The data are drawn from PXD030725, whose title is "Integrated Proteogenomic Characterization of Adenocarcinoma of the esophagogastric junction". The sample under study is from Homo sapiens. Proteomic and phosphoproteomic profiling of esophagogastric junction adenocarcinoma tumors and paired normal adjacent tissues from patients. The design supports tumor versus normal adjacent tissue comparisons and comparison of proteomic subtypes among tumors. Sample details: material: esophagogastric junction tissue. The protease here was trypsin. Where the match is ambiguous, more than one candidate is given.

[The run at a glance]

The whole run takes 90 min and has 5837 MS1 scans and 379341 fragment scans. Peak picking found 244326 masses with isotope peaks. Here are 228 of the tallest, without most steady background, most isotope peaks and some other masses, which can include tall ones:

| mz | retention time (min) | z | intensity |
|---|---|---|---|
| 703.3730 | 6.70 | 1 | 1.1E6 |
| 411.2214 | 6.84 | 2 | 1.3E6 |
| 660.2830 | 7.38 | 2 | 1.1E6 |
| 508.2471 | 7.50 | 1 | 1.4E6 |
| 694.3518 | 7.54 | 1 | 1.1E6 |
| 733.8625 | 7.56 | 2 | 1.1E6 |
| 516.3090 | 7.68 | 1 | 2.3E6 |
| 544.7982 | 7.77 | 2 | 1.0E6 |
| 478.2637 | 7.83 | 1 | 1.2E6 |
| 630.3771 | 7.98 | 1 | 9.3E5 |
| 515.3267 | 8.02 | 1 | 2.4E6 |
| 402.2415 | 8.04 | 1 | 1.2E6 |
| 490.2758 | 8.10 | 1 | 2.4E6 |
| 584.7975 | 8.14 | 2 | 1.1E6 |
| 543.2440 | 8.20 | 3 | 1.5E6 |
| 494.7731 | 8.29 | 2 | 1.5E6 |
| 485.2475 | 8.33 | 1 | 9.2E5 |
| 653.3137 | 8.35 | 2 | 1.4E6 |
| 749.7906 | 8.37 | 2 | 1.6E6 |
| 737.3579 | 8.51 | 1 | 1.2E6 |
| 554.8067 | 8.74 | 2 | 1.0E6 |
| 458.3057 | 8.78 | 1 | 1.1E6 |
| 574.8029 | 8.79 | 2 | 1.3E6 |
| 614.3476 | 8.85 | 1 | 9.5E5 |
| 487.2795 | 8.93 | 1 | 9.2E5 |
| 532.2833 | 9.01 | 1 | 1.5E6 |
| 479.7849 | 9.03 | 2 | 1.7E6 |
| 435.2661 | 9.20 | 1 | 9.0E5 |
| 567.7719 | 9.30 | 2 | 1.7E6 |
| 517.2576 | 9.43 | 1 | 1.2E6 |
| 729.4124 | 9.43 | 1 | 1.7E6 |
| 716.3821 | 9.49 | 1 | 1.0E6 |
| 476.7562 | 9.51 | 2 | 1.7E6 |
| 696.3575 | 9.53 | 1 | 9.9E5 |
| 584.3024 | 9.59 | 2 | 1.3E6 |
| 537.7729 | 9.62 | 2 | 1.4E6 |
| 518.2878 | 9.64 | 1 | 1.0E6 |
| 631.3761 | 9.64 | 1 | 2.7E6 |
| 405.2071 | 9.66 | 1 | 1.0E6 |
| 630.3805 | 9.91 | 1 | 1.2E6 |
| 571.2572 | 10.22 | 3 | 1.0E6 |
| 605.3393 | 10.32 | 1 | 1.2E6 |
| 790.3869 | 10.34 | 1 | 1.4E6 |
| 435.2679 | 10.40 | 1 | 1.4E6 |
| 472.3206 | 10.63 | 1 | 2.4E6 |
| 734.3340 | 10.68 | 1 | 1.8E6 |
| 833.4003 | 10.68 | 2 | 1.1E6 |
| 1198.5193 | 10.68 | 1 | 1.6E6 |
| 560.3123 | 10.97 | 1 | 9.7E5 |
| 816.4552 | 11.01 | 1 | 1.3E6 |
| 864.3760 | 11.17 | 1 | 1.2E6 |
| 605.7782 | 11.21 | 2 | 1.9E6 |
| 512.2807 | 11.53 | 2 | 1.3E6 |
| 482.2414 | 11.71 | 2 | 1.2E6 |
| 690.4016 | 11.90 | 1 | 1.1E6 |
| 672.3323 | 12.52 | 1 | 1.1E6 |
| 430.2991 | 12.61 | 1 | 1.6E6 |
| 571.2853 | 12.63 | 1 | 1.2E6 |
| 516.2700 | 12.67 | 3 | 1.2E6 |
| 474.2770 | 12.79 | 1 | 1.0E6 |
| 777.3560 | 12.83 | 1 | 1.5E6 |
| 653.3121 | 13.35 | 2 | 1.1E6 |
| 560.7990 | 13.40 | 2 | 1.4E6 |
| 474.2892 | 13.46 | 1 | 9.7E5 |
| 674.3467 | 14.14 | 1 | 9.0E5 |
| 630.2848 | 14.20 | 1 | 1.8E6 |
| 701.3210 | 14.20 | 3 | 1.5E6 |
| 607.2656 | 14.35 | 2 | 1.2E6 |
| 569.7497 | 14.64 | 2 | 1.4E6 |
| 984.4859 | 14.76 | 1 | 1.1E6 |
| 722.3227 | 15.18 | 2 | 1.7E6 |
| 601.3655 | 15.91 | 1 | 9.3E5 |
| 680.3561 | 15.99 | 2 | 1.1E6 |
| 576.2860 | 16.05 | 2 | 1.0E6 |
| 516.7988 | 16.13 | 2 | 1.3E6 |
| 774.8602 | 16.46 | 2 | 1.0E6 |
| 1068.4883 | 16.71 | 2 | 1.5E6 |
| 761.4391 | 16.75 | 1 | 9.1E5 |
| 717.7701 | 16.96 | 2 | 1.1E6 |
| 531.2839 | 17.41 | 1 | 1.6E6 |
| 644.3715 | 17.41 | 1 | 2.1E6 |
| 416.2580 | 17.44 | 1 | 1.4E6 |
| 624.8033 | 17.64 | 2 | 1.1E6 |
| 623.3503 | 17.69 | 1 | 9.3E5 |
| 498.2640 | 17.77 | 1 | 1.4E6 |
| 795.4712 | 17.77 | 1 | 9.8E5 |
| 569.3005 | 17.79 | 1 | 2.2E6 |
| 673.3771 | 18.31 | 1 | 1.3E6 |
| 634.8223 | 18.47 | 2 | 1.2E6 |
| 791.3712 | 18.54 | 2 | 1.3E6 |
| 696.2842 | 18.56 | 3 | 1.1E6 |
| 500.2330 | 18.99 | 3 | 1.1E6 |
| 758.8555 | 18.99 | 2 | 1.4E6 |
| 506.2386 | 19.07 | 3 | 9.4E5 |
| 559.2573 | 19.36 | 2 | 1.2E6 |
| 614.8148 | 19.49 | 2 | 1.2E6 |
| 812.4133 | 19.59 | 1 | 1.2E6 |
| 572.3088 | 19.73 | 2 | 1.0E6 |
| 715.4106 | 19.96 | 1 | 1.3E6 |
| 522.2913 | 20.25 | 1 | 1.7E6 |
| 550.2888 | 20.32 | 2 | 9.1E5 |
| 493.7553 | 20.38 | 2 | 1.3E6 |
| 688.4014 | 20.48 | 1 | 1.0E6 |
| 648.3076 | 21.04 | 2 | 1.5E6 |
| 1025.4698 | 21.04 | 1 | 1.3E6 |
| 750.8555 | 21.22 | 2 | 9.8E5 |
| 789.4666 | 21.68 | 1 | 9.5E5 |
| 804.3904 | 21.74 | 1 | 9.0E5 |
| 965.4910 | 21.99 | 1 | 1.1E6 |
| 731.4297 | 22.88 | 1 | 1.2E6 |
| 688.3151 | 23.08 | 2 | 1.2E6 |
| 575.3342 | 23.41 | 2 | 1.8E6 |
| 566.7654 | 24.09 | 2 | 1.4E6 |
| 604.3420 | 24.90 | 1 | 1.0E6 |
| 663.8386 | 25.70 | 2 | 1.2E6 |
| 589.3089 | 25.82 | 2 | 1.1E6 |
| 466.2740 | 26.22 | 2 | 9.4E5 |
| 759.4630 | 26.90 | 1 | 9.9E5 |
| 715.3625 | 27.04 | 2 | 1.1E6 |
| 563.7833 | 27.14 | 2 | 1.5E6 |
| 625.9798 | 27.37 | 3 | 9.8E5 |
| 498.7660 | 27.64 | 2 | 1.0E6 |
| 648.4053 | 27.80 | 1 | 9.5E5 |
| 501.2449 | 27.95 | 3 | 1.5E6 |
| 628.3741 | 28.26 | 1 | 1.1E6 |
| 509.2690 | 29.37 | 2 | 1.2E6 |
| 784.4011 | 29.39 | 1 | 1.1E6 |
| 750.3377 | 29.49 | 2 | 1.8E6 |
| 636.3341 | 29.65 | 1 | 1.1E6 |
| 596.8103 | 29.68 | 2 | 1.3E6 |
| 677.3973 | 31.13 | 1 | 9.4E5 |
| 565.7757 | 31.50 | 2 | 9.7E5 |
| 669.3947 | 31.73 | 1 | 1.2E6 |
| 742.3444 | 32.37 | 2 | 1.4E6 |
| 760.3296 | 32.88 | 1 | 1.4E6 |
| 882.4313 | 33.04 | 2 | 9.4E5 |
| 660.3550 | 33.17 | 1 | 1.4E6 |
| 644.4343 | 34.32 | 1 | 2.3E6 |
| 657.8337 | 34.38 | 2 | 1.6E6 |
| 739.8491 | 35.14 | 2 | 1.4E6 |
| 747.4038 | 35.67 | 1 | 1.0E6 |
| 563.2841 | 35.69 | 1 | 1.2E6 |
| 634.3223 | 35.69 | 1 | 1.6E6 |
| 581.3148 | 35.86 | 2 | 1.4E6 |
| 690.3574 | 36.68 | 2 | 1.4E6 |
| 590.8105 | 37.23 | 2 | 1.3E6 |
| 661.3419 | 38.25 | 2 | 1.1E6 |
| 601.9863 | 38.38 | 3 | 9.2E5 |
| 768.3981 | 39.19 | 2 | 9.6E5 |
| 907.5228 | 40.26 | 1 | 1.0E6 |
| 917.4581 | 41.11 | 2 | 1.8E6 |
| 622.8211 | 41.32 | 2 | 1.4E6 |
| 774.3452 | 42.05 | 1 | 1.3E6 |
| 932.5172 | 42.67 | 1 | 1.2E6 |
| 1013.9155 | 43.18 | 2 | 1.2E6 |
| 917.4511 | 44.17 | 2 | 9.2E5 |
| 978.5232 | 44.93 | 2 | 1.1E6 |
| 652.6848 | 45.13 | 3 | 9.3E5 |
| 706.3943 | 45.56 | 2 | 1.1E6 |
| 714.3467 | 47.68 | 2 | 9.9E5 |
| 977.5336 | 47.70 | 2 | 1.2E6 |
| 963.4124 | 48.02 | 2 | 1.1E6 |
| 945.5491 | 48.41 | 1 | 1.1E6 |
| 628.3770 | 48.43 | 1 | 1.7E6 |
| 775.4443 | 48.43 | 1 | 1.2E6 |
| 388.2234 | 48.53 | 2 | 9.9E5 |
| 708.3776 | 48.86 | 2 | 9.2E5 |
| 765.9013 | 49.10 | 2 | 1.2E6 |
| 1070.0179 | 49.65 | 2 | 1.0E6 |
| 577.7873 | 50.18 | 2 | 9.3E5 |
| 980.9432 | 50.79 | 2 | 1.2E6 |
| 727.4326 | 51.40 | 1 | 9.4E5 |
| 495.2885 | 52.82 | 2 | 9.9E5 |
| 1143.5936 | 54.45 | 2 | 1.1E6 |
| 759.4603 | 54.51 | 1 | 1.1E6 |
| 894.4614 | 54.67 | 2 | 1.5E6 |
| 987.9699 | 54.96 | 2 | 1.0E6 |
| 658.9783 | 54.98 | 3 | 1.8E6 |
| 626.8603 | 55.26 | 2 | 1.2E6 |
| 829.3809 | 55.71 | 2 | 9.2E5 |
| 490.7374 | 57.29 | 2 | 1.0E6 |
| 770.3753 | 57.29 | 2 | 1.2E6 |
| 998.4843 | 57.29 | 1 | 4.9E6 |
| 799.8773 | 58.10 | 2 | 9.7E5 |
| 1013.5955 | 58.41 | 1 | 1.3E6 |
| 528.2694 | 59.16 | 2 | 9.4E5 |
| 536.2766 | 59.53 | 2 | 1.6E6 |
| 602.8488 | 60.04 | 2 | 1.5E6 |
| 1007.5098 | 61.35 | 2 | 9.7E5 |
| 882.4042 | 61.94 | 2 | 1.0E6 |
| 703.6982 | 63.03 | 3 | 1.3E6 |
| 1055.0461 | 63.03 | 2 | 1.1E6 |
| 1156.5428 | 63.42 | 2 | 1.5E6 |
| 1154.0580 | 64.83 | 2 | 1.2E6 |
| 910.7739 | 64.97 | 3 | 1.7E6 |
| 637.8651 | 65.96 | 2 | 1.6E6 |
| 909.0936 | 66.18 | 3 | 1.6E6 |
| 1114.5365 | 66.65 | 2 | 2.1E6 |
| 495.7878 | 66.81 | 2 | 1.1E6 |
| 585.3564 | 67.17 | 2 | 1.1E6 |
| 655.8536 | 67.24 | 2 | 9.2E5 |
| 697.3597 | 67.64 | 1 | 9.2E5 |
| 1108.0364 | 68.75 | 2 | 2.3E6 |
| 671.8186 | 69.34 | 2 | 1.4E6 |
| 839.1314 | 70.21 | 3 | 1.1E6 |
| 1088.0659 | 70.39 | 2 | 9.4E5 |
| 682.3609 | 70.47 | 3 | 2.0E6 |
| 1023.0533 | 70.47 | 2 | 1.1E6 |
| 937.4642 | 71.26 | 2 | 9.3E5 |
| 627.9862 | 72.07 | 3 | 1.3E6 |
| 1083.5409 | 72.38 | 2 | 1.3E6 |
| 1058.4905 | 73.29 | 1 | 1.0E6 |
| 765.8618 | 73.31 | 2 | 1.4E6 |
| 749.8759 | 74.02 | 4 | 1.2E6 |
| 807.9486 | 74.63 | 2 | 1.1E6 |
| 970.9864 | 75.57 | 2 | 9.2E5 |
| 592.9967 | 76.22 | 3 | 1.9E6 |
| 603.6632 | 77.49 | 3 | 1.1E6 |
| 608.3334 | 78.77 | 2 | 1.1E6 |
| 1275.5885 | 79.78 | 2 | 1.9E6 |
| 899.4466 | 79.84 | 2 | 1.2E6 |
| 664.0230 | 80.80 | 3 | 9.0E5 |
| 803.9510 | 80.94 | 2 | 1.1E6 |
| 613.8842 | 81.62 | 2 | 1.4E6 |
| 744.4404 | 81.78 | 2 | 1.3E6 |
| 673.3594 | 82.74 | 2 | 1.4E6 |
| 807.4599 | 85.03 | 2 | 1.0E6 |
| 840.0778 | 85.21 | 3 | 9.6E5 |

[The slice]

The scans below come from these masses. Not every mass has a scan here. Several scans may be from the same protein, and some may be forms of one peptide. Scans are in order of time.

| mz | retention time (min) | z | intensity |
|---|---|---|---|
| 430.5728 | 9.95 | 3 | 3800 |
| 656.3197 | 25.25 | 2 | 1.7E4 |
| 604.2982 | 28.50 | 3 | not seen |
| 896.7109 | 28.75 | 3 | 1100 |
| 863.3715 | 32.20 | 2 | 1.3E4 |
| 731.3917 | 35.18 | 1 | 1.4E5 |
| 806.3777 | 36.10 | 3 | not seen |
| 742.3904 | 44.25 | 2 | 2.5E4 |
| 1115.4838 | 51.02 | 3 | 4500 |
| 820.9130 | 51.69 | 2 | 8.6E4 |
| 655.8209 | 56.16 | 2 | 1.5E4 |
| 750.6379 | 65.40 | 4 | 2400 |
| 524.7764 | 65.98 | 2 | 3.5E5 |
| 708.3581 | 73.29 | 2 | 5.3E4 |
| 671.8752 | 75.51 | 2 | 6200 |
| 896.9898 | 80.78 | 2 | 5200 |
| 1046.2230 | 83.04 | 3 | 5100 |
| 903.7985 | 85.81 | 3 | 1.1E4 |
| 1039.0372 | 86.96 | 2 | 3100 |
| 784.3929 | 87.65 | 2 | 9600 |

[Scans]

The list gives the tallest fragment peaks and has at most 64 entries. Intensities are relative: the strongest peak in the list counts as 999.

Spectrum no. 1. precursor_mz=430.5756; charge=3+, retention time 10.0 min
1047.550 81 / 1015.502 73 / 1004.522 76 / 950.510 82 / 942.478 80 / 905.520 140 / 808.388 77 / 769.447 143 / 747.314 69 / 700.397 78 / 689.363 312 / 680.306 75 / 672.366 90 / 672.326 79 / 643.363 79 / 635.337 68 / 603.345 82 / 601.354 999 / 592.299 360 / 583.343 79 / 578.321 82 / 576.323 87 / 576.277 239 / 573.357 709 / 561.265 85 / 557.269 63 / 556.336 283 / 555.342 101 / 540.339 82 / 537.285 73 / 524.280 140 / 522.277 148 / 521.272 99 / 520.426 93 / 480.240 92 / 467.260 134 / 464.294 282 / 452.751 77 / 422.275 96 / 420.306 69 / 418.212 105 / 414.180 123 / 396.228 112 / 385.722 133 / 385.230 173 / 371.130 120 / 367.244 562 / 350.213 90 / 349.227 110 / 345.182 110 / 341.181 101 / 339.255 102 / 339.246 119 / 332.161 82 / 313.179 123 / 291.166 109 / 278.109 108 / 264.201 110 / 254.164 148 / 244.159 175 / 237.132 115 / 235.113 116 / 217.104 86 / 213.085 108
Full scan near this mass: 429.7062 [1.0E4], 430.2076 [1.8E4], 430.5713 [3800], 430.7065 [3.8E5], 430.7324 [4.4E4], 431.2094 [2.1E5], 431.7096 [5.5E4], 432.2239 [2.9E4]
Explained peaks: 237.132 is b(2)-NH3+; 254.164 is b(2)+; 332.161 is PAY internal; 339.246 is a(3)+; 341.181 is y(3)-NH3+; 345.182 is y(6)++; 350.213 is b(3)-NH3+; 367.244 is b(3)+; 385.230 is b(7)++; 464.294 is b(4)+; 521.272 is y(4)+; 573.357 is a(5)+; 583.343 is b(5)-H2O+; 592.299 is y(5)+; 601.354 is b(5)+; 672.326 is y(6)-NH3+; 689.363 is y(6)+; 769.447 is b(7)+
Candidate sequences:
#1 RPIPHPAYNPK, 99%
From: Granzyme H (GZMH, P20718) (or a close relative)

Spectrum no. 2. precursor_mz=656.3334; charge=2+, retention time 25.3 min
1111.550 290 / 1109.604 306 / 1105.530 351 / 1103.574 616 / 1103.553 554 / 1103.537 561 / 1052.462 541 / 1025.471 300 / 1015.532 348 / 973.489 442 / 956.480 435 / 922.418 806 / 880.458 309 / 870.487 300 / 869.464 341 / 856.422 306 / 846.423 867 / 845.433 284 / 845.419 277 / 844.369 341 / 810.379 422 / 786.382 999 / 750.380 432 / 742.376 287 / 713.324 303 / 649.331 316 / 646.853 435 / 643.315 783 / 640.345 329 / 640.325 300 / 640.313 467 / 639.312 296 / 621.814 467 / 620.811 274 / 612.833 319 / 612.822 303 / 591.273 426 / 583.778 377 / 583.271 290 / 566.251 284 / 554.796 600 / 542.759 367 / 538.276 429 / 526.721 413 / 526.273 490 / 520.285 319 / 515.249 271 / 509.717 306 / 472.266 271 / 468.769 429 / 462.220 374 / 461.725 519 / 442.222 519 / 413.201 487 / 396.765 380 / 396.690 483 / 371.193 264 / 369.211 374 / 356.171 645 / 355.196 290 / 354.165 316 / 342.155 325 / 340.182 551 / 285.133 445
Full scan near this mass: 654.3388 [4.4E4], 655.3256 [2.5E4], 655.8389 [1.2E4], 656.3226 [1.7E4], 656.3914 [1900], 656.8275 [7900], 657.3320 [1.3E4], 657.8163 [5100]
Explained peaks: 342.155 is HFG internal; 356.171 is b(3)+; 396.690 is b(7)++; 413.201 is b(4)+; 520.285 is y(4)+; 526.273 is b(5)+; 583.271 is b(10)++; 583.778 is b(10)++ 13C; 620.811 is y(10)++; 649.331 is y(5)+; 786.382 is y(6)+; 956.480 is y(8)+; 1052.462 is b(9)+; 1103.553 is y(9)+
Candidate sequences:
#1 AHFGIHEEMLK, 99%
From: Protein arginine N-methyltransferase 1 (PRMT1, Q99873) (or a close relative)

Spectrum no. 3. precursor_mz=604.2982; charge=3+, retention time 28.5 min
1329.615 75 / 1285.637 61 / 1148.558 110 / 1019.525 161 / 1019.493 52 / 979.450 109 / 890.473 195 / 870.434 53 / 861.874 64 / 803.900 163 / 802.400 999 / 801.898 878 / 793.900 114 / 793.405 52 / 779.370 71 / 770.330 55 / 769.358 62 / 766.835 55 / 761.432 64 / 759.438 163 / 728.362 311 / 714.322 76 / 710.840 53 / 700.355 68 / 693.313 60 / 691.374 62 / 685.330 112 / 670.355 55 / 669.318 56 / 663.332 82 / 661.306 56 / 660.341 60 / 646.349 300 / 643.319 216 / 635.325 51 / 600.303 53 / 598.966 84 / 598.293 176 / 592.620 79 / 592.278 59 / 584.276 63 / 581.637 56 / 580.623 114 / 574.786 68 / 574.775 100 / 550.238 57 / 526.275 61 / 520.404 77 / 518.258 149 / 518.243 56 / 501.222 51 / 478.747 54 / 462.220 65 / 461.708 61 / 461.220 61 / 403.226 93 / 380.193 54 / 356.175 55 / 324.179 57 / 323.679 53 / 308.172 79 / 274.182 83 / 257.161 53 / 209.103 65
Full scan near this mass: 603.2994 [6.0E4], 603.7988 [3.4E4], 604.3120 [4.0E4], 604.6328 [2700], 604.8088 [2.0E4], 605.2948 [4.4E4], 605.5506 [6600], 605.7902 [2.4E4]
Relative to scan 2, the neutral mass is about 499.22 Da heavier. Shared peaks include that scan's b(3)+ and b(5)+. Shifted by that mass, divided by the ion's charge: scan 2's y(4)+ to 1019.525 (y(8)+ here), y(5)+ to 1148.558 (y(9)+ here), y(10)++ to 870.434 (y(14)++ here).
Explained peaks: 209.103 is b(2)+; 257.161 is y(2)-NH3+; 308.172 is GIH internal; 323.679 is y(5)++; 356.175 is b(3)+; 380.193 is IHE internal; 403.226 is y(3)+; 461.220 is b(8)++; 501.222 is y(4)-NH3+; 518.258 is y(4)+; 526.275 is b(5)+; 574.786 is y(9)++; 580.623 is y(14)+++; 598.293 is precursor-H2O+++; 643.319 is y(10)++; 646.349 is y(5)+; 663.332 is b(6)+; 728.362 is y(12)++; 759.438 is y(6)+; 769.358 is b(13)++; 801.898 is y(13)++; 802.400 is y(13)++ 13C; 870.434 is y(14)++; 890.473 is y(7)+; 1019.525 is y(8)+; 1148.558 is y(9)+; 1285.637 is y(10)+
Candidate sequences:
#1 AHFGIHEEMLKDEVR, 99%
From: Protein arginine N-methyltransferase 1 (PRMT1, Q99873) (or a close relative)

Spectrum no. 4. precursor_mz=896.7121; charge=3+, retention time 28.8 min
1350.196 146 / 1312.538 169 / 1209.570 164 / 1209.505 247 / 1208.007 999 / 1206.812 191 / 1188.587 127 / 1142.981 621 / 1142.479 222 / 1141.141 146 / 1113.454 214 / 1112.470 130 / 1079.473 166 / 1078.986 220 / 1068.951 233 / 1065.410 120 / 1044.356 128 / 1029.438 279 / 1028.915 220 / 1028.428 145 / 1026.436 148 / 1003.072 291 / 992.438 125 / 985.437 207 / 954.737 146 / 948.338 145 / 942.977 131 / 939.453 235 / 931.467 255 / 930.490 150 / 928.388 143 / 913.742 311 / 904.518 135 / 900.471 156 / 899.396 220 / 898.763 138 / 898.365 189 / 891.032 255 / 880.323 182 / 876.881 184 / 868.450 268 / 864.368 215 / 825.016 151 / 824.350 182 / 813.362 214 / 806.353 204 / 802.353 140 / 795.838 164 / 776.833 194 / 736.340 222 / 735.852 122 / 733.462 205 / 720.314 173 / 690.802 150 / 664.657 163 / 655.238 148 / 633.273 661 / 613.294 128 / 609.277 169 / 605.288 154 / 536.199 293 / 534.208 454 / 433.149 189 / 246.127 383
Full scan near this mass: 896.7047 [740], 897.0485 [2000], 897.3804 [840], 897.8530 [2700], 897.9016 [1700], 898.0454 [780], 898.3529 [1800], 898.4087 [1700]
Explained peaks: 246.127 is a(2)+; 433.149 is SC[Carbamidomethyl]GQ internal; 534.208 is b(4)+; 633.273 is b(5)+; 720.314 is b(6)+; 776.833 is y(14)++; 880.323 is b(7)+; 891.032 is precursor-NH3+++; 992.438 is y(9)+; 1028.428 is y(19)++; 1065.410 is b(9)+; 1068.951 is y(20)-H2O++; 1142.479 is y(21)++; 1208.007 is y(22)++
Candidate sequences:
#1 C[Carbamidomethyl]IMEVSC[Carbamidomethyl]GQAESSEKPNAEDMTSK, 90%
From: a variant or close relative of Protein arginine N-methyltransferase 1 (PRMT1, Q99873)

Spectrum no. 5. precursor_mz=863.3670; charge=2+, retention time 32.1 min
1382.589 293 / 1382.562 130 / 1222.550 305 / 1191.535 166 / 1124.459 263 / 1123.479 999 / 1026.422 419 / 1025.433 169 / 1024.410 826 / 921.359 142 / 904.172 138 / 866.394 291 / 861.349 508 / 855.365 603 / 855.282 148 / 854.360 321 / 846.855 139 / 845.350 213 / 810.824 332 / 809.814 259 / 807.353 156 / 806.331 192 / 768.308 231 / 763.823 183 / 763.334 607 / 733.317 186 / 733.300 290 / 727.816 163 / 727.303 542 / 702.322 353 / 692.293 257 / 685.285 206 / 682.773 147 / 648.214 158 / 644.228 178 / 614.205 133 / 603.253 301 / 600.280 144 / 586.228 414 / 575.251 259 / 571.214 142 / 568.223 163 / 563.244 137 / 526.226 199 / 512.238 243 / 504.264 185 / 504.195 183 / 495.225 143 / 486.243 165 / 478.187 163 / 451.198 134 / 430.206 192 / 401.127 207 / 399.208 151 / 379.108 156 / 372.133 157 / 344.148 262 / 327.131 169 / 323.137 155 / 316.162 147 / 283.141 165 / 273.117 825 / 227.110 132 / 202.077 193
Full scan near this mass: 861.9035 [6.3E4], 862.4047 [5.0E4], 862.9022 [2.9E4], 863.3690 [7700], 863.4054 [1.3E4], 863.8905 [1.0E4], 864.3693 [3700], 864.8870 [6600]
Explained peaks: 273.117 is b(3)+; 327.131 is b(4)-NH3+; 399.208 is y(3)+; 486.243 is y(4)+; 586.228 is b(6)-NH3+; 603.253 is b(6)+; 685.285 is b(7)-NH3+; 702.322 is b(7)+; 727.303 is y(12)++; 854.360 is precursor-H2O++; 861.349 is y(7)+; 1024.410 is y(8)+; 1123.479 is y(9)+; 1222.550 is y(10)+; 1382.589 is y(11)+
Candidate sequences:
#1 NSAAC[Carbamidomethyl]VVYEDMSHSR, 99%
From: T-cell antigen CD7 (CD7, P09564)

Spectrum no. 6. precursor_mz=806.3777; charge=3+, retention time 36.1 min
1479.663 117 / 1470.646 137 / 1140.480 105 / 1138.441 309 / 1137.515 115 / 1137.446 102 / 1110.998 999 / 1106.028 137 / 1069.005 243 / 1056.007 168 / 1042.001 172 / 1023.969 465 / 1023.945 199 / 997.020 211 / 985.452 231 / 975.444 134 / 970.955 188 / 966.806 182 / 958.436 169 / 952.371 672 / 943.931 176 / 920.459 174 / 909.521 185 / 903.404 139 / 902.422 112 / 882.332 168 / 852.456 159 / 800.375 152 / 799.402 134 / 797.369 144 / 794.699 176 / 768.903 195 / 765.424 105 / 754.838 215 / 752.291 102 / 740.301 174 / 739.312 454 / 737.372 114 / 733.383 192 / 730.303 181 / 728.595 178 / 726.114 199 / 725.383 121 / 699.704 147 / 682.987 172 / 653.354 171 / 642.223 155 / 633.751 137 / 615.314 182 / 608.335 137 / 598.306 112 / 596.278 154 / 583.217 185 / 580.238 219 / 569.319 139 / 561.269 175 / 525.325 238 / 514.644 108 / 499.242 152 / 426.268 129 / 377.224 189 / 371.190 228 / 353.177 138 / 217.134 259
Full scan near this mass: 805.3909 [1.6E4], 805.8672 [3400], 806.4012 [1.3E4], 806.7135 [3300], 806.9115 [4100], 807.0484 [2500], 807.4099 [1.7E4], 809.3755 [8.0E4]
Explained peaks: 353.177 is b(4)-H2O+; 371.190 is b(4)+; 580.238 is y(5)+; 615.314 is b(6)+; 633.751 is y(12)++; 730.303 is y(14)-NH3++; 733.383 is b(14)++; 752.291 is y(7)+; 768.903 is b(15)++; 800.375 is precursor-H2O+++; 952.371 is y(9)+; 975.444 is y(18)++; 1023.969 is y(19)++; 1056.007 is b(21)++; 1110.998 is y(21)++; 1137.446 is y(11)+
Candidate sequences:
#1 PVSSPFPTKPLEGQAEGDSGEC[Carbamidomethyl]K, 99%
From: Nuclear pore complex protein Nup50 (NUP50, Q9UKX7)

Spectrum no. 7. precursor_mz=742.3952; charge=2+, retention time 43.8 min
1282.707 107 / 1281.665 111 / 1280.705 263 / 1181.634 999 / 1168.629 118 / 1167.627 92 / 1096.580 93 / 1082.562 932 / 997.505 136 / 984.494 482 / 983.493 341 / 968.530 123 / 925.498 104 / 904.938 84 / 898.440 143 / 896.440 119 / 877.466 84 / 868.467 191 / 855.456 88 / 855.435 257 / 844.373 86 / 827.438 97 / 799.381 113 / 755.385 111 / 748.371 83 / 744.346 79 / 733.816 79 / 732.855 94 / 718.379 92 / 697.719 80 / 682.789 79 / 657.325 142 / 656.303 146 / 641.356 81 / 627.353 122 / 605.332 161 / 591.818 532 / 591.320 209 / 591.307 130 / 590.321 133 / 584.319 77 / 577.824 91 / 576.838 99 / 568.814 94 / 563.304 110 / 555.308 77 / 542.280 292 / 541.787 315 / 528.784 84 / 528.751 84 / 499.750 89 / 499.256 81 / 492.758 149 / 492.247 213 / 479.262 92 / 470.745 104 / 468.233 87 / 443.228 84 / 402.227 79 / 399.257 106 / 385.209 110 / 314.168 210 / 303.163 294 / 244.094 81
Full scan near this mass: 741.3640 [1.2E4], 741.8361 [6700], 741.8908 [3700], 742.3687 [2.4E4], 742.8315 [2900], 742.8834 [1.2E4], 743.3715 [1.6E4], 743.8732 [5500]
Explained peaks: 303.163 is y(3)+; 314.168 is b(3)+; 385.209 is y(4)-NH3+; 402.227 is y(4)+; 492.247 is b(8)++; 541.787 is b(9)++; 590.321 is b(5)+; 591.320 is b(10)++; 718.379 is b(6)+; 827.438 is a(7)+; 855.435 is b(7)+; 877.466 is y(8)-NH3+; 983.493 is b(8)+; 1082.562 is b(9)+; 1181.634 is b(10)+; 1280.705 is b(11)+; 1281.665 is y(11)-H2O+
Candidate sequences:
#1 ALEIYQHQVVVAN, 99%
From: Phosphopantothenate--cysteine ligase (PPCS, Q9HAB8)

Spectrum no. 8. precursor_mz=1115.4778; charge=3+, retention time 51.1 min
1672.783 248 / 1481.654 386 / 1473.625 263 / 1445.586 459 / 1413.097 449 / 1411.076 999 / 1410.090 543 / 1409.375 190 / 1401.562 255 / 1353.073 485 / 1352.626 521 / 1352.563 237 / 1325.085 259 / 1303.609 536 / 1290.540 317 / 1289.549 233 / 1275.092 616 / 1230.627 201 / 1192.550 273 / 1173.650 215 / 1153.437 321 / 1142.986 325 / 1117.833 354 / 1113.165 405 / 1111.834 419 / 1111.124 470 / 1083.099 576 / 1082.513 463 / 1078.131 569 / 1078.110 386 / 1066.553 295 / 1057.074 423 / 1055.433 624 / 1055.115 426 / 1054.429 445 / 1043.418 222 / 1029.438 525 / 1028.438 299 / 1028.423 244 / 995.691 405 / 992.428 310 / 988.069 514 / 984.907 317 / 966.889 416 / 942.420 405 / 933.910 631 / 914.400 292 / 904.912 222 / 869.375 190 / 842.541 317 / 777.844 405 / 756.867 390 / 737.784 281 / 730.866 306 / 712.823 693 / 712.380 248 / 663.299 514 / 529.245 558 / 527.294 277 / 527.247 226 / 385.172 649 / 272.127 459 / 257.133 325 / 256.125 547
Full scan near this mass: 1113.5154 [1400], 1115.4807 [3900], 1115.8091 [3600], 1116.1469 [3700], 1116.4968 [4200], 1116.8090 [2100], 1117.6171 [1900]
Against scan 4, the neutral mass is about 656.30 Da heavier. Recurring here: that scan's y(9)+ and y(19)++. Shifted by that mass: scan 4's b(5)+ to 1289.549 (b(12)+ here).
Explained peaks: 256.125 is b(3)+; 385.172 is b(4)+; 527.247 is b(6)+; 904.912 is y(17)++; 914.400 is b(9)+; 984.907 is y(18)++; 992.428 is y(9)+; 1028.438 is y(19)++; 1043.418 is b(10)-H2O+; 1289.549 is b(12)+; 1352.563 is y(24)++; 1353.073 is y(24)++ 13C
Candidate sequences:
#1 [Acetyl]-AAAEAANC[Carbamidomethyl]IM[Oxidation]EVSC[Carbamidomethyl]GQAESSEKPNAEDMTSK, 90%
From: a variant or close relative of Protein arginine N-methyltransferase 1 (PRMT1, Q99873)

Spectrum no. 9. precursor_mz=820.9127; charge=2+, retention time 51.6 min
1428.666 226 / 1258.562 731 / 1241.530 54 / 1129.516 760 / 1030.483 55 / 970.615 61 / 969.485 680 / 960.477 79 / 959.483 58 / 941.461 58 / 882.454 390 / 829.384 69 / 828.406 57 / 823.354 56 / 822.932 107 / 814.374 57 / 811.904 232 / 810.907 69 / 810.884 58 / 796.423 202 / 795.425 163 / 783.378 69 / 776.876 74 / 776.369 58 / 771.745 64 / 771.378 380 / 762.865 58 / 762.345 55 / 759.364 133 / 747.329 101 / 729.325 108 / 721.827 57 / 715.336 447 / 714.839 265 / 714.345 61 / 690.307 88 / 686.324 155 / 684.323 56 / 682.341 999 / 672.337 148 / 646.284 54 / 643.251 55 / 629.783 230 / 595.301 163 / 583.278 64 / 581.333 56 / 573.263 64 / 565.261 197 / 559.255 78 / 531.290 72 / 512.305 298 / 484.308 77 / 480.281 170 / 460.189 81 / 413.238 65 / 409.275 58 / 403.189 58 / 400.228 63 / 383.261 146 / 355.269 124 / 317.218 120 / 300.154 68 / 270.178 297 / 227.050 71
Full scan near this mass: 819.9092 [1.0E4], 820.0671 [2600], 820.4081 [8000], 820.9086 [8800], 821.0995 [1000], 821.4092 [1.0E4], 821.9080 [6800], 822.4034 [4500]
Explained peaks: 270.178 is b(3)+; 300.154 is GIE internal; 317.218 is y(3)+; 355.269 is a(4)+; 383.261 is b(4)+; 413.238 is IGIE internal; 480.281 is y(4)+; 484.308 is a(5)+; 512.305 is b(5)+; 565.261 is y(10)++; 595.301 is y(5)+; 629.783 is y(11)++; 672.337 is b(6)+; 682.341 is y(6)+; 686.324 is y(12)++; 714.839 is y(13)++; 715.336 is y(13)++ 13C; 759.364 is b(7)+; 762.865 is y(14)-NH3++; 771.378 is y(14)++; 795.425 is y(7)+; 811.904 is precursor-H2O++; 882.454 is y(8)+; 959.483 is b(9)+; 969.485 is y(9)+; 1129.516 is y(10)+; 1241.530 is y(11)-NH3+; 1258.562 is y(11)+; 1428.666 is y(13)+
Candidate sequences:
#1 VIGIEC[Carbamidomethyl]SSISDYAVK, 99%
From: Protein arginine N-methyltransferase 1 (PRMT1, Q99873)

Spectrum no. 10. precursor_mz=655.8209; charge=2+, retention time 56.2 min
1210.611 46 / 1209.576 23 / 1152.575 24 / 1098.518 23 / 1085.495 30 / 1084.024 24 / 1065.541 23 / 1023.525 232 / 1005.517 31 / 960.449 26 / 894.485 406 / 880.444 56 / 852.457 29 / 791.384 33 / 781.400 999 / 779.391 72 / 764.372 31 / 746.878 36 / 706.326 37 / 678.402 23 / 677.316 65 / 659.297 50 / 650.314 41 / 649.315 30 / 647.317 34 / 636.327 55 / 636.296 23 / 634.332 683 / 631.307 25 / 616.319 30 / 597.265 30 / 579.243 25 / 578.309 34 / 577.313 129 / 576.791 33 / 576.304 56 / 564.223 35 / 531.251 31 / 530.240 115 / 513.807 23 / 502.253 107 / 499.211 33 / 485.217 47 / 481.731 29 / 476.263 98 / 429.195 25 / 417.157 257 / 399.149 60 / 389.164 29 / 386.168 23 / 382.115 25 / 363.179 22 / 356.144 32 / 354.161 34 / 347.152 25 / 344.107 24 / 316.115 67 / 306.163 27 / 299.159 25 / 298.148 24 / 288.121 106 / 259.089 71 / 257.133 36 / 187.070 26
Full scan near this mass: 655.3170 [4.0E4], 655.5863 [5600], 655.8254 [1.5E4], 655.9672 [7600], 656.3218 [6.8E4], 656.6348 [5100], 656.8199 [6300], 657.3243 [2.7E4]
Explained peaks: 187.070 is GE internal; 259.089 is EE internal; 288.121 is b(3)+; 306.163 is y(2)+; 316.115 is GEE internal; 363.179 is y(3)+; 389.164 is a(4)+; 399.149 is b(4)-H2O+; 417.157 is b(4)+; 429.195 is GEEI internal; 476.263 is y(4)+; 502.253 is a(5)+; 530.240 is b(5)+; 576.791 is y(10)++; 577.313 is y(5)+; 616.319 is y(6)-H2O+; 634.332 is y(6)+; 647.317 is precursor-NH3++; 649.315 is a(6)+; 659.297 is b(6)-H2O+; 677.316 is b(6)+; 764.372 is y(7)-NH3+; 781.400 is y(7)+; 894.485 is y(8)+; 1005.517 is y(9)-H2O+; 1023.525 is y(9)+; 1152.575 is y(10)+; 1209.576 is y(11)+
Candidate sequences:
#1 TGEEIFGTIGMR, 99%
From: Protein arginine N-methyltransferase 1 (PRMT1, Q99873)

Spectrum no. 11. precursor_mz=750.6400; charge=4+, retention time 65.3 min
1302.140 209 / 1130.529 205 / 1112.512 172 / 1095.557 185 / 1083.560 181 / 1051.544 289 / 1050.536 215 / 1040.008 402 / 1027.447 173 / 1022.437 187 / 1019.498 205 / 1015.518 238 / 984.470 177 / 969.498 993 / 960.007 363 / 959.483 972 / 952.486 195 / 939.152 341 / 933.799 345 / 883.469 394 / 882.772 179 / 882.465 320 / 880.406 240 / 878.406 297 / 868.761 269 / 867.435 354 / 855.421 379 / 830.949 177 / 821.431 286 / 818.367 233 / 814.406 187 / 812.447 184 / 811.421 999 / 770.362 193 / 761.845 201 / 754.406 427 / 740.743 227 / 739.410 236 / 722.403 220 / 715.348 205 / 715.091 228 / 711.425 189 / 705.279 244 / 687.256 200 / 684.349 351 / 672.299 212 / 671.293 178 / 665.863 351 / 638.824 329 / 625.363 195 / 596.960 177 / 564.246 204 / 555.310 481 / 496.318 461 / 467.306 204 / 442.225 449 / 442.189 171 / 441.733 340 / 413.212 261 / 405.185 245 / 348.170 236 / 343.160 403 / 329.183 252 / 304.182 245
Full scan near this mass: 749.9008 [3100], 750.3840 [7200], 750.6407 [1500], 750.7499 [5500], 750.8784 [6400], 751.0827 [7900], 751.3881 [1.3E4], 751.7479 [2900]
Explained peaks: 304.182 is y(5)-H2O++; 441.733 is y(8)++; 496.318 is y(4)+; 625.363 is y(5)+; 665.863 is b(12)++; 722.403 is b(13)++; 754.406 is y(6)+; 770.362 is y(14)-NH3++; 811.421 is y(7)+; 821.431 is b(15)-H2O++; 882.465 is y(8)+; 939.152 is y(25)+++; 952.486 is y(9)-NH3+; 959.483 is b(17)++; 969.498 is y(9)+; 1050.536 is b(19)-H2O++; 1095.557 is y(20)++; 1302.140 is y(23)++
Candidate sequences:
#1 LAVIEFHLGVNHIDTEELSAGEEHLVK, 90%
From: KIF-binding protein (KIFBP, Q96EK5)

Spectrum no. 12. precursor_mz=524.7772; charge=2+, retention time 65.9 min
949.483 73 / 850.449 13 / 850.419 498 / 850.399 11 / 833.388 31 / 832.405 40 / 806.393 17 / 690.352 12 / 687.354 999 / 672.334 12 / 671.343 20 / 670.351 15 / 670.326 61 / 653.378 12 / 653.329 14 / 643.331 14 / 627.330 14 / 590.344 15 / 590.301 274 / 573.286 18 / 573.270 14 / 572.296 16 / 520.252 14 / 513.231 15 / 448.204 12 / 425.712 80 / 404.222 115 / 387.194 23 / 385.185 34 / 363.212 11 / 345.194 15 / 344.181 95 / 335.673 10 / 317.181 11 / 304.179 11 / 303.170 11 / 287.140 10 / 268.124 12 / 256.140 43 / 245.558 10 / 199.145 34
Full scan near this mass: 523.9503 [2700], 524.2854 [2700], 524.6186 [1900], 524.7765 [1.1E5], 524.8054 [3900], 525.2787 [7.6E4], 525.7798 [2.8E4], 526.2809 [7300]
Explained peaks: no assignments
Candidate sequences: no confident match

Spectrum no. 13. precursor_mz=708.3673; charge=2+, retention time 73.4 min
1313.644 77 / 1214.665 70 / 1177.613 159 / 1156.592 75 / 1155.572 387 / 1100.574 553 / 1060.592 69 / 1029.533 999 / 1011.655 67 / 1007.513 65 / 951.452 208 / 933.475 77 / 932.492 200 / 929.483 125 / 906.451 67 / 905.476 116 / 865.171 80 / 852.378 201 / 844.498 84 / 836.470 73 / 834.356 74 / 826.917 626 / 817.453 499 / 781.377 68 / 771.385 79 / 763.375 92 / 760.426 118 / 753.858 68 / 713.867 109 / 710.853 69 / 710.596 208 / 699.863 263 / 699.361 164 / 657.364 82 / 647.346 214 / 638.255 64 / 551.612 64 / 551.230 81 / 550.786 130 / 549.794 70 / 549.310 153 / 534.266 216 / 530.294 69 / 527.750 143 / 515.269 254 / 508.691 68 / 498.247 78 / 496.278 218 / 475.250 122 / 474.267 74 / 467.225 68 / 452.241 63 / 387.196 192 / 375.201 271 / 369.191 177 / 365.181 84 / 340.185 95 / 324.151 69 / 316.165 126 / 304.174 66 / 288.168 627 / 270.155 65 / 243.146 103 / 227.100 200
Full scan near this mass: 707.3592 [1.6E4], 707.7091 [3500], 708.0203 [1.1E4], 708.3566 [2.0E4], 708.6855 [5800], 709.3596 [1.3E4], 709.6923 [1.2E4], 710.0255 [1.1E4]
Explained peaks: 288.168 is a(2)+; 316.165 is b(2)+; 369.191 is b(3)-H2O+; 387.196 is b(3)+; 515.269 is y(9)++; 534.266 is y(4)+; 550.786 is y(10)++; 647.346 is y(5)+; 699.361 is precursor-H2O++; 699.863 is precursor-NH3++; 760.426 is y(6)+; 817.453 is y(7)+; 932.492 is y(8)+; 1029.533 is b(9)+; 1100.574 is y(10)+
Candidate sequences:
#1 W[Oxidation]LAPDGLIFPDR, 75%
#2 another sequence or form, 25%
From: Protein arginine N-methyltransferase 1 (PRMT1, Q99873), if the peptide is right

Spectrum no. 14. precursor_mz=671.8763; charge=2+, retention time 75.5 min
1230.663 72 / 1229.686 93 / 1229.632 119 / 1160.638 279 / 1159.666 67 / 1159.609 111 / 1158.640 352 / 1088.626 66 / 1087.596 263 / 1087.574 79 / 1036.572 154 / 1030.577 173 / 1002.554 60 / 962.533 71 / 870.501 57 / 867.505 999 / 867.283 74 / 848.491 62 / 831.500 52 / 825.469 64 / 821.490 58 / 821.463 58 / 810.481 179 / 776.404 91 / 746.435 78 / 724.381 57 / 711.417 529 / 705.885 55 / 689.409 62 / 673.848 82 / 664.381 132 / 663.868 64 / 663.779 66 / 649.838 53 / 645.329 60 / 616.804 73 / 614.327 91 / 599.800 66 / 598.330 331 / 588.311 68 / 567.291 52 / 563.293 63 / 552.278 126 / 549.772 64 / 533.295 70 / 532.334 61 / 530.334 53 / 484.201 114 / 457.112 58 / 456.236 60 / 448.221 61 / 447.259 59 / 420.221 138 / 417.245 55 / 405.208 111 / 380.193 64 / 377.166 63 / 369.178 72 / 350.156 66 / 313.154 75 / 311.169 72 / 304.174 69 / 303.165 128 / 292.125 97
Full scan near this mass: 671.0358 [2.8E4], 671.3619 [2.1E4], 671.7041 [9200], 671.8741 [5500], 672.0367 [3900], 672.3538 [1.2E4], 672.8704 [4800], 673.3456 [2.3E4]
Explained peaks: 598.330 is y(4)+; 614.327 is b(7)-H2O+; 711.417 is y(5)+; 810.481 is y(6)+; 867.505 is y(7)+; 1030.577 is y(8)+; 1087.596 is y(9)+; 1158.640 is y(10)+; 1229.686 is y(11)+
Candidate sequences:
#1 LAAGYGVLFLYR, 99%
From: Phosphopantothenate--cysteine ligase (PPCS, Q9HAB8)

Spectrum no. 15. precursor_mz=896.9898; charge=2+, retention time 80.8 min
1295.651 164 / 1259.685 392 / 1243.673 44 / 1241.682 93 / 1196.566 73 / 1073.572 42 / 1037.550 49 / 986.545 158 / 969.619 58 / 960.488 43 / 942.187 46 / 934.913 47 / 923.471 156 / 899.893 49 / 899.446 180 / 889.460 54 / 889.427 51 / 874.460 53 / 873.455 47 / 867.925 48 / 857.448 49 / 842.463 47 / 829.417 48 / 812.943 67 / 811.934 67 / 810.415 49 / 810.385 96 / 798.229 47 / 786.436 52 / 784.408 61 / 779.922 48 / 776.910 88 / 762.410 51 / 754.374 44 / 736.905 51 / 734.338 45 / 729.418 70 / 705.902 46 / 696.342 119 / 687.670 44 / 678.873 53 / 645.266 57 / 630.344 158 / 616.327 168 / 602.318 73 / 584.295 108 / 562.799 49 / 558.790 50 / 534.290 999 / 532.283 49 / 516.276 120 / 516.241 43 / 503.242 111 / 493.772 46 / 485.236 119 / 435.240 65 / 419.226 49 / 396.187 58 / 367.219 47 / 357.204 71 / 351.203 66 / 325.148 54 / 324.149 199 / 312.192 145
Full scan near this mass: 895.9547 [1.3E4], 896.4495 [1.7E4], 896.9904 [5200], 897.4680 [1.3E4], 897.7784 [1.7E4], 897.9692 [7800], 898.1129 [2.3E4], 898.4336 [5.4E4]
Explained peaks: 312.192 is PLT internal; 324.149 is y(3)+; 419.226 is y(4)-H2O+; 493.772 is b(10)++; 516.276 is y(5)-H2O+; 534.290 is y(5)+; 616.327 is b(6)+; 630.344 is b(13)++; 678.873 is b(14)++; 729.418 is b(7)+; 786.436 is b(8)+; 873.455 is b(9)+; 874.460 is b(9)+ 13C; 986.545 is b(10)+; 1073.572 is b(11)+; 1241.682 is b(13)-H2O+; 1259.685 is b(13)+
Candidate sequences:
#1 KVDSSVLGSLSSVPLTGF, 99%
From: Nuclear pore complex protein Nup50 (NUP50, Q9UKX7)

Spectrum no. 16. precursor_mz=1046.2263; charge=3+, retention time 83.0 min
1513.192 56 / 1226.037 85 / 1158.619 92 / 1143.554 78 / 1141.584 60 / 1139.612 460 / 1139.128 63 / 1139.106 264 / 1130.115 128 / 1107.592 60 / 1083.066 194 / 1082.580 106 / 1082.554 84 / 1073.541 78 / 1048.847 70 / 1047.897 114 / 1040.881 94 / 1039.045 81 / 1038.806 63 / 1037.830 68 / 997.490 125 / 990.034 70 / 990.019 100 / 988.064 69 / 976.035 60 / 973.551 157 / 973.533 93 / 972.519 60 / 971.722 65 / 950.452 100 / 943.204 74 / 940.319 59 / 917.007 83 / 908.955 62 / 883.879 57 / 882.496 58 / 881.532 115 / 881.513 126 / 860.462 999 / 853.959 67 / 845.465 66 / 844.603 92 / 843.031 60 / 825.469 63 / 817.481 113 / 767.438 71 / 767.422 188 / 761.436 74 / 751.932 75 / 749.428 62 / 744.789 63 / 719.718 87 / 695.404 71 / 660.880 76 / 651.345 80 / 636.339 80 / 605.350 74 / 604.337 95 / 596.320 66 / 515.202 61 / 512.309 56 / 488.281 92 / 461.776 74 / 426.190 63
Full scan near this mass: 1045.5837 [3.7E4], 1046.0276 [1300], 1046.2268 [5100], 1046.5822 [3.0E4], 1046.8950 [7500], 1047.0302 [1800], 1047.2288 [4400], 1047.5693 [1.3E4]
Explained peaks: 488.281 is y(4)+; 604.337 is b(13)++; 651.345 is b(7)-H2O+; 660.880 is b(14)++; 695.404 is b(15)-H2O++; 751.932 is b(16)-H2O++; 825.469 is b(17)++; 860.462 is y(8)+; 908.955 is y(17)++; 917.007 is b(19)-NH3++; 973.551 is y(9)+; 990.019 is b(20)++; 1073.541 is b(22)-H2O++; 1082.554 is b(22)++; 1130.115 is b(23)-H2O++; 1139.106 is b(23)++; 1139.612 is b(23)++ 13C; 1141.584 is y(11)-NH3+; 1158.619 is y(11)+
Candidate sequences:
#1 SALRPSGPALSGLLSLEAEENALPGFAEALR, 60%
#2 another sequence or form, 40%
From: Phosphopantothenate--cysteine ligase (PPCS, Q9HAB8), if the peptide is right

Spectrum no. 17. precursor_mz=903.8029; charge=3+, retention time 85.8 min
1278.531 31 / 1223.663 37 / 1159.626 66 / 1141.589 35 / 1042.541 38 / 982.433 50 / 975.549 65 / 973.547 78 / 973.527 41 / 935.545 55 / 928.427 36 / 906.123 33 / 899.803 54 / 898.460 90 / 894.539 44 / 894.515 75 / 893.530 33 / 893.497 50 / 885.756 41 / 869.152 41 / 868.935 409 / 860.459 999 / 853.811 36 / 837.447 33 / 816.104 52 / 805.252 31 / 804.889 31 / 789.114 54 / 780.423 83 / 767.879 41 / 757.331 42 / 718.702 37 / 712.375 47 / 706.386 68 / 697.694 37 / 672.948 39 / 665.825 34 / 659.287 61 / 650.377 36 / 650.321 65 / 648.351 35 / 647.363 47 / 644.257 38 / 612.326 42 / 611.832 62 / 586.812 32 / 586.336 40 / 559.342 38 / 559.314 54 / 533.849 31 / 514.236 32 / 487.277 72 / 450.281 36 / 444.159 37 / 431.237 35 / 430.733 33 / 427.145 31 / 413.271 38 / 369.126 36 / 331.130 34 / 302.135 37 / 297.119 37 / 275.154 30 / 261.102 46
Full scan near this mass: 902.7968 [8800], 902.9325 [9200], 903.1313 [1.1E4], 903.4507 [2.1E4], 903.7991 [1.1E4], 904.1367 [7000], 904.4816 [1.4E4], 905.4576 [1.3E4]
Explained peaks: 430.733 is y(8)++; 431.237 is y(8)++ 13C; 487.277 is y(9)++; 559.314 is y(5)+; 706.386 is y(6)+; 780.423 is b(9)+; 860.459 is y(8)+; 893.497 is b(10)+; 973.547 is y(9)+; 1141.589 is y(11)-NH3+
Candidate sequences:
#1 PSGPALSGLLSLEAEENALPGFAEALR, 60%
#2 another sequence or form, 40%
From: Phosphopantothenate--cysteine ligase (PPCS, Q9HAB8), if the peptide is right

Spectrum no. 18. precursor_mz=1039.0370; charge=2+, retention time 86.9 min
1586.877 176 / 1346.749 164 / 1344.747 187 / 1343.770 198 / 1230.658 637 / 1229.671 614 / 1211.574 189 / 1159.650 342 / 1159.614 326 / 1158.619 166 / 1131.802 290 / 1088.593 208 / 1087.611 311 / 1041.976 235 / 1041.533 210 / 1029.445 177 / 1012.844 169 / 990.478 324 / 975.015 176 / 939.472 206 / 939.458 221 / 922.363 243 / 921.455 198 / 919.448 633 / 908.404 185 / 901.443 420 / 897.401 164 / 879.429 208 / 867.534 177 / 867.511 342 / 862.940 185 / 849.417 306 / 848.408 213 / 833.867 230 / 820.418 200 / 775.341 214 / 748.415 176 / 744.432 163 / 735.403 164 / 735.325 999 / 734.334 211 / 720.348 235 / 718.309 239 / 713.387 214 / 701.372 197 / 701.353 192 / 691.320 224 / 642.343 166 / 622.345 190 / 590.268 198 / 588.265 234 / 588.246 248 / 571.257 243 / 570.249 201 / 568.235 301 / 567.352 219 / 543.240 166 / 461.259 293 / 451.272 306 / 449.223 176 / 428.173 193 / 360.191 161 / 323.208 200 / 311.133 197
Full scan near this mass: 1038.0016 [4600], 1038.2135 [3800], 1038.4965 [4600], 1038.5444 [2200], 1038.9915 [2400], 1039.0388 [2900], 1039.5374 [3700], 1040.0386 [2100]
Compared with scan 14, the neutral mass is about 734.32 Da heavier. The peaks in common include that scan's y(7)+, y(9)+, y(10)+ and y(11)+.
Explained peaks: 451.272 is y(3)+; 570.249 is b(7)-H2O+; 588.265 is b(7)+; 735.325 is b(8)+; 820.418 is a(9)+; 848.408 is b(9)+; 867.511 is y(7)+; 901.443 is b(10)-H2O+; 919.448 is b(10)+; 975.015 is y(18)++; 990.478 is b(11)+; 1087.611 is y(9)+; 1158.619 is y(10)+; 1229.671 is y(11)+
Candidate sequences:
#1 GATSAEAFLAAGYGVLFLYR, 90%
From: Phosphopantothenate--cysteine ligase (PPCS, Q9HAB8)

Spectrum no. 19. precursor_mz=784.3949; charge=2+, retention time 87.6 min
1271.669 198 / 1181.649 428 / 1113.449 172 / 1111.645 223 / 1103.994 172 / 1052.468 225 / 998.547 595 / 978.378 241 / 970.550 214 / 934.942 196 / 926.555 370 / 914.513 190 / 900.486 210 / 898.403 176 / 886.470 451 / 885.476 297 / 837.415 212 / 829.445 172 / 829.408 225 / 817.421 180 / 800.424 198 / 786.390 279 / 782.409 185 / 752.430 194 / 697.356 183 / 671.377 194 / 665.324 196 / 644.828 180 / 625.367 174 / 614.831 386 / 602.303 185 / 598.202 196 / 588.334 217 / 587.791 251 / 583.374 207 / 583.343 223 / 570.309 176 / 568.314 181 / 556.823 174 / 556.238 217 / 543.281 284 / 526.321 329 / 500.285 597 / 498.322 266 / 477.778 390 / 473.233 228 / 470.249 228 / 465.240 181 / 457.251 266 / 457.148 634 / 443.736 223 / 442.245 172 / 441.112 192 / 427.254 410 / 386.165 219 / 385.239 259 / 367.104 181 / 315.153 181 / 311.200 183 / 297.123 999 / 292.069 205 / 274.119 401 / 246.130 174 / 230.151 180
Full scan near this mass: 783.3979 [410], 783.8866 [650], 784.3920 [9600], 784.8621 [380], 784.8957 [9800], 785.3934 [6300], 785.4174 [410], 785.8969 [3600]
Explained peaks: 297.123 is y(2)+; 427.254 is b(4)+; 457.148 is y(3)+; 526.321 is b(5)+; 583.343 is b(6)+; 885.476 is b(10)+; 898.403 is y(8)+; 970.550 is a(11)+; 998.547 is b(11)+; 1111.645 is b(12)+; 1271.669 is b(13)+
Candidate sequences:
#1 VVLDVGSGTGILC[Carbamidomethyl]MF, 99%
From: Protein arginine N-methyltransferase 1 (PRMT1, Q99873)

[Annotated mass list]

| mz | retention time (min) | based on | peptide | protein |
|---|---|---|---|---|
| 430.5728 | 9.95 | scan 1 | RPIPHPAYNPK | GZMH (or a close relative) |
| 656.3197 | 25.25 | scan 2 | AHFGIHEEMLK | PRMT1 (or a close relative) |
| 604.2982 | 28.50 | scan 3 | AHFGIHEEMLKDEVR | PRMT1 (or a close relative) |
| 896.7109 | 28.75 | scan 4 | C[Carbamidomethyl]IMEVSC[Carbamidomethyl]GQAESSEKPNAEDMTSK | a variant or close relative of PRMT1 |
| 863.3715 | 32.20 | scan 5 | NSAAC[Carbamidomethyl]VVYEDMSHSR | CD7 |
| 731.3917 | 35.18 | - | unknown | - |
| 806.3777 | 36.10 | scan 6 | PVSSPFPTKPLEGQAEGDSGEC[Carbamidomethyl]K | NUP50 |
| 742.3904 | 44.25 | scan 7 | ALEIYQHQVVVAN | PPCS |
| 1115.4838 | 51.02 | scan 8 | [Acetyl]-AAAEAANC[Carbamidomethyl]IM[Oxidation]EVSC[Carbamidomethyl]GQAESSEKPNAEDMTSK | a variant or close relative of PRMT1 |
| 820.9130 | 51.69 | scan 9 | VIGIEC[Carbamidomethyl]SSISDYAVK | PRMT1 |
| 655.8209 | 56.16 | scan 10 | TGEEIFGTIGMR | PRMT1 |
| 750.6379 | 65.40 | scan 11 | LAVIEFHLGVNHIDTEELSAGEEHLVK | KIFBP |
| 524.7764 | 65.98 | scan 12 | unknown | - |
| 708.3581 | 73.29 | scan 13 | W[Oxidation]LAPDGLIFPDR (uncertain) | PRMT1, if the peptide is right |
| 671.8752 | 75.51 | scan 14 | LAAGYGVLFLYR | PPCS |
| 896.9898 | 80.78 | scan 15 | KVDSSVLGSLSSVPLTGF | NUP50 |
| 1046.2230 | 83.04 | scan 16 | SALRPSGPALSGLLSLEAEENALPGFAEALR (uncertain) | PPCS, if the peptide is right |
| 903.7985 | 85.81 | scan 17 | PSGPALSGLLSLEAEENALPGFAEALR (uncertain) | PPCS, if the peptide is right |
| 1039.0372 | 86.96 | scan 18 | GATSAEAFLAAGYGVLFLYR | PPCS |
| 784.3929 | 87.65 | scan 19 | VVLDVGSGTGILC[Carbamidomethyl]MF | PRMT1 |

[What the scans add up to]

- Scans 2, 3, 4, 8, 9, 10 and 19: 7 peptides of Protein arginine N-methyltransferase 1 (PRMT1, Q99873) or of its close relatives. Scan 13 may belong here too.
- Scans 6 and 15: 2 peptides of Nuclear pore complex protein Nup50 (NUP50, Q9UKX7). These scans cover residues 276-293 and 312-334 of its 468 residues.
- Scans 7, 14 and 18: 3 peptides of Phosphopantothenate--cysteine ligase (PPCS, Q9HAB8). These scans cover residues 66-85 and 246-258 of its 311 residues. Scans 16 and 17 may belong here too.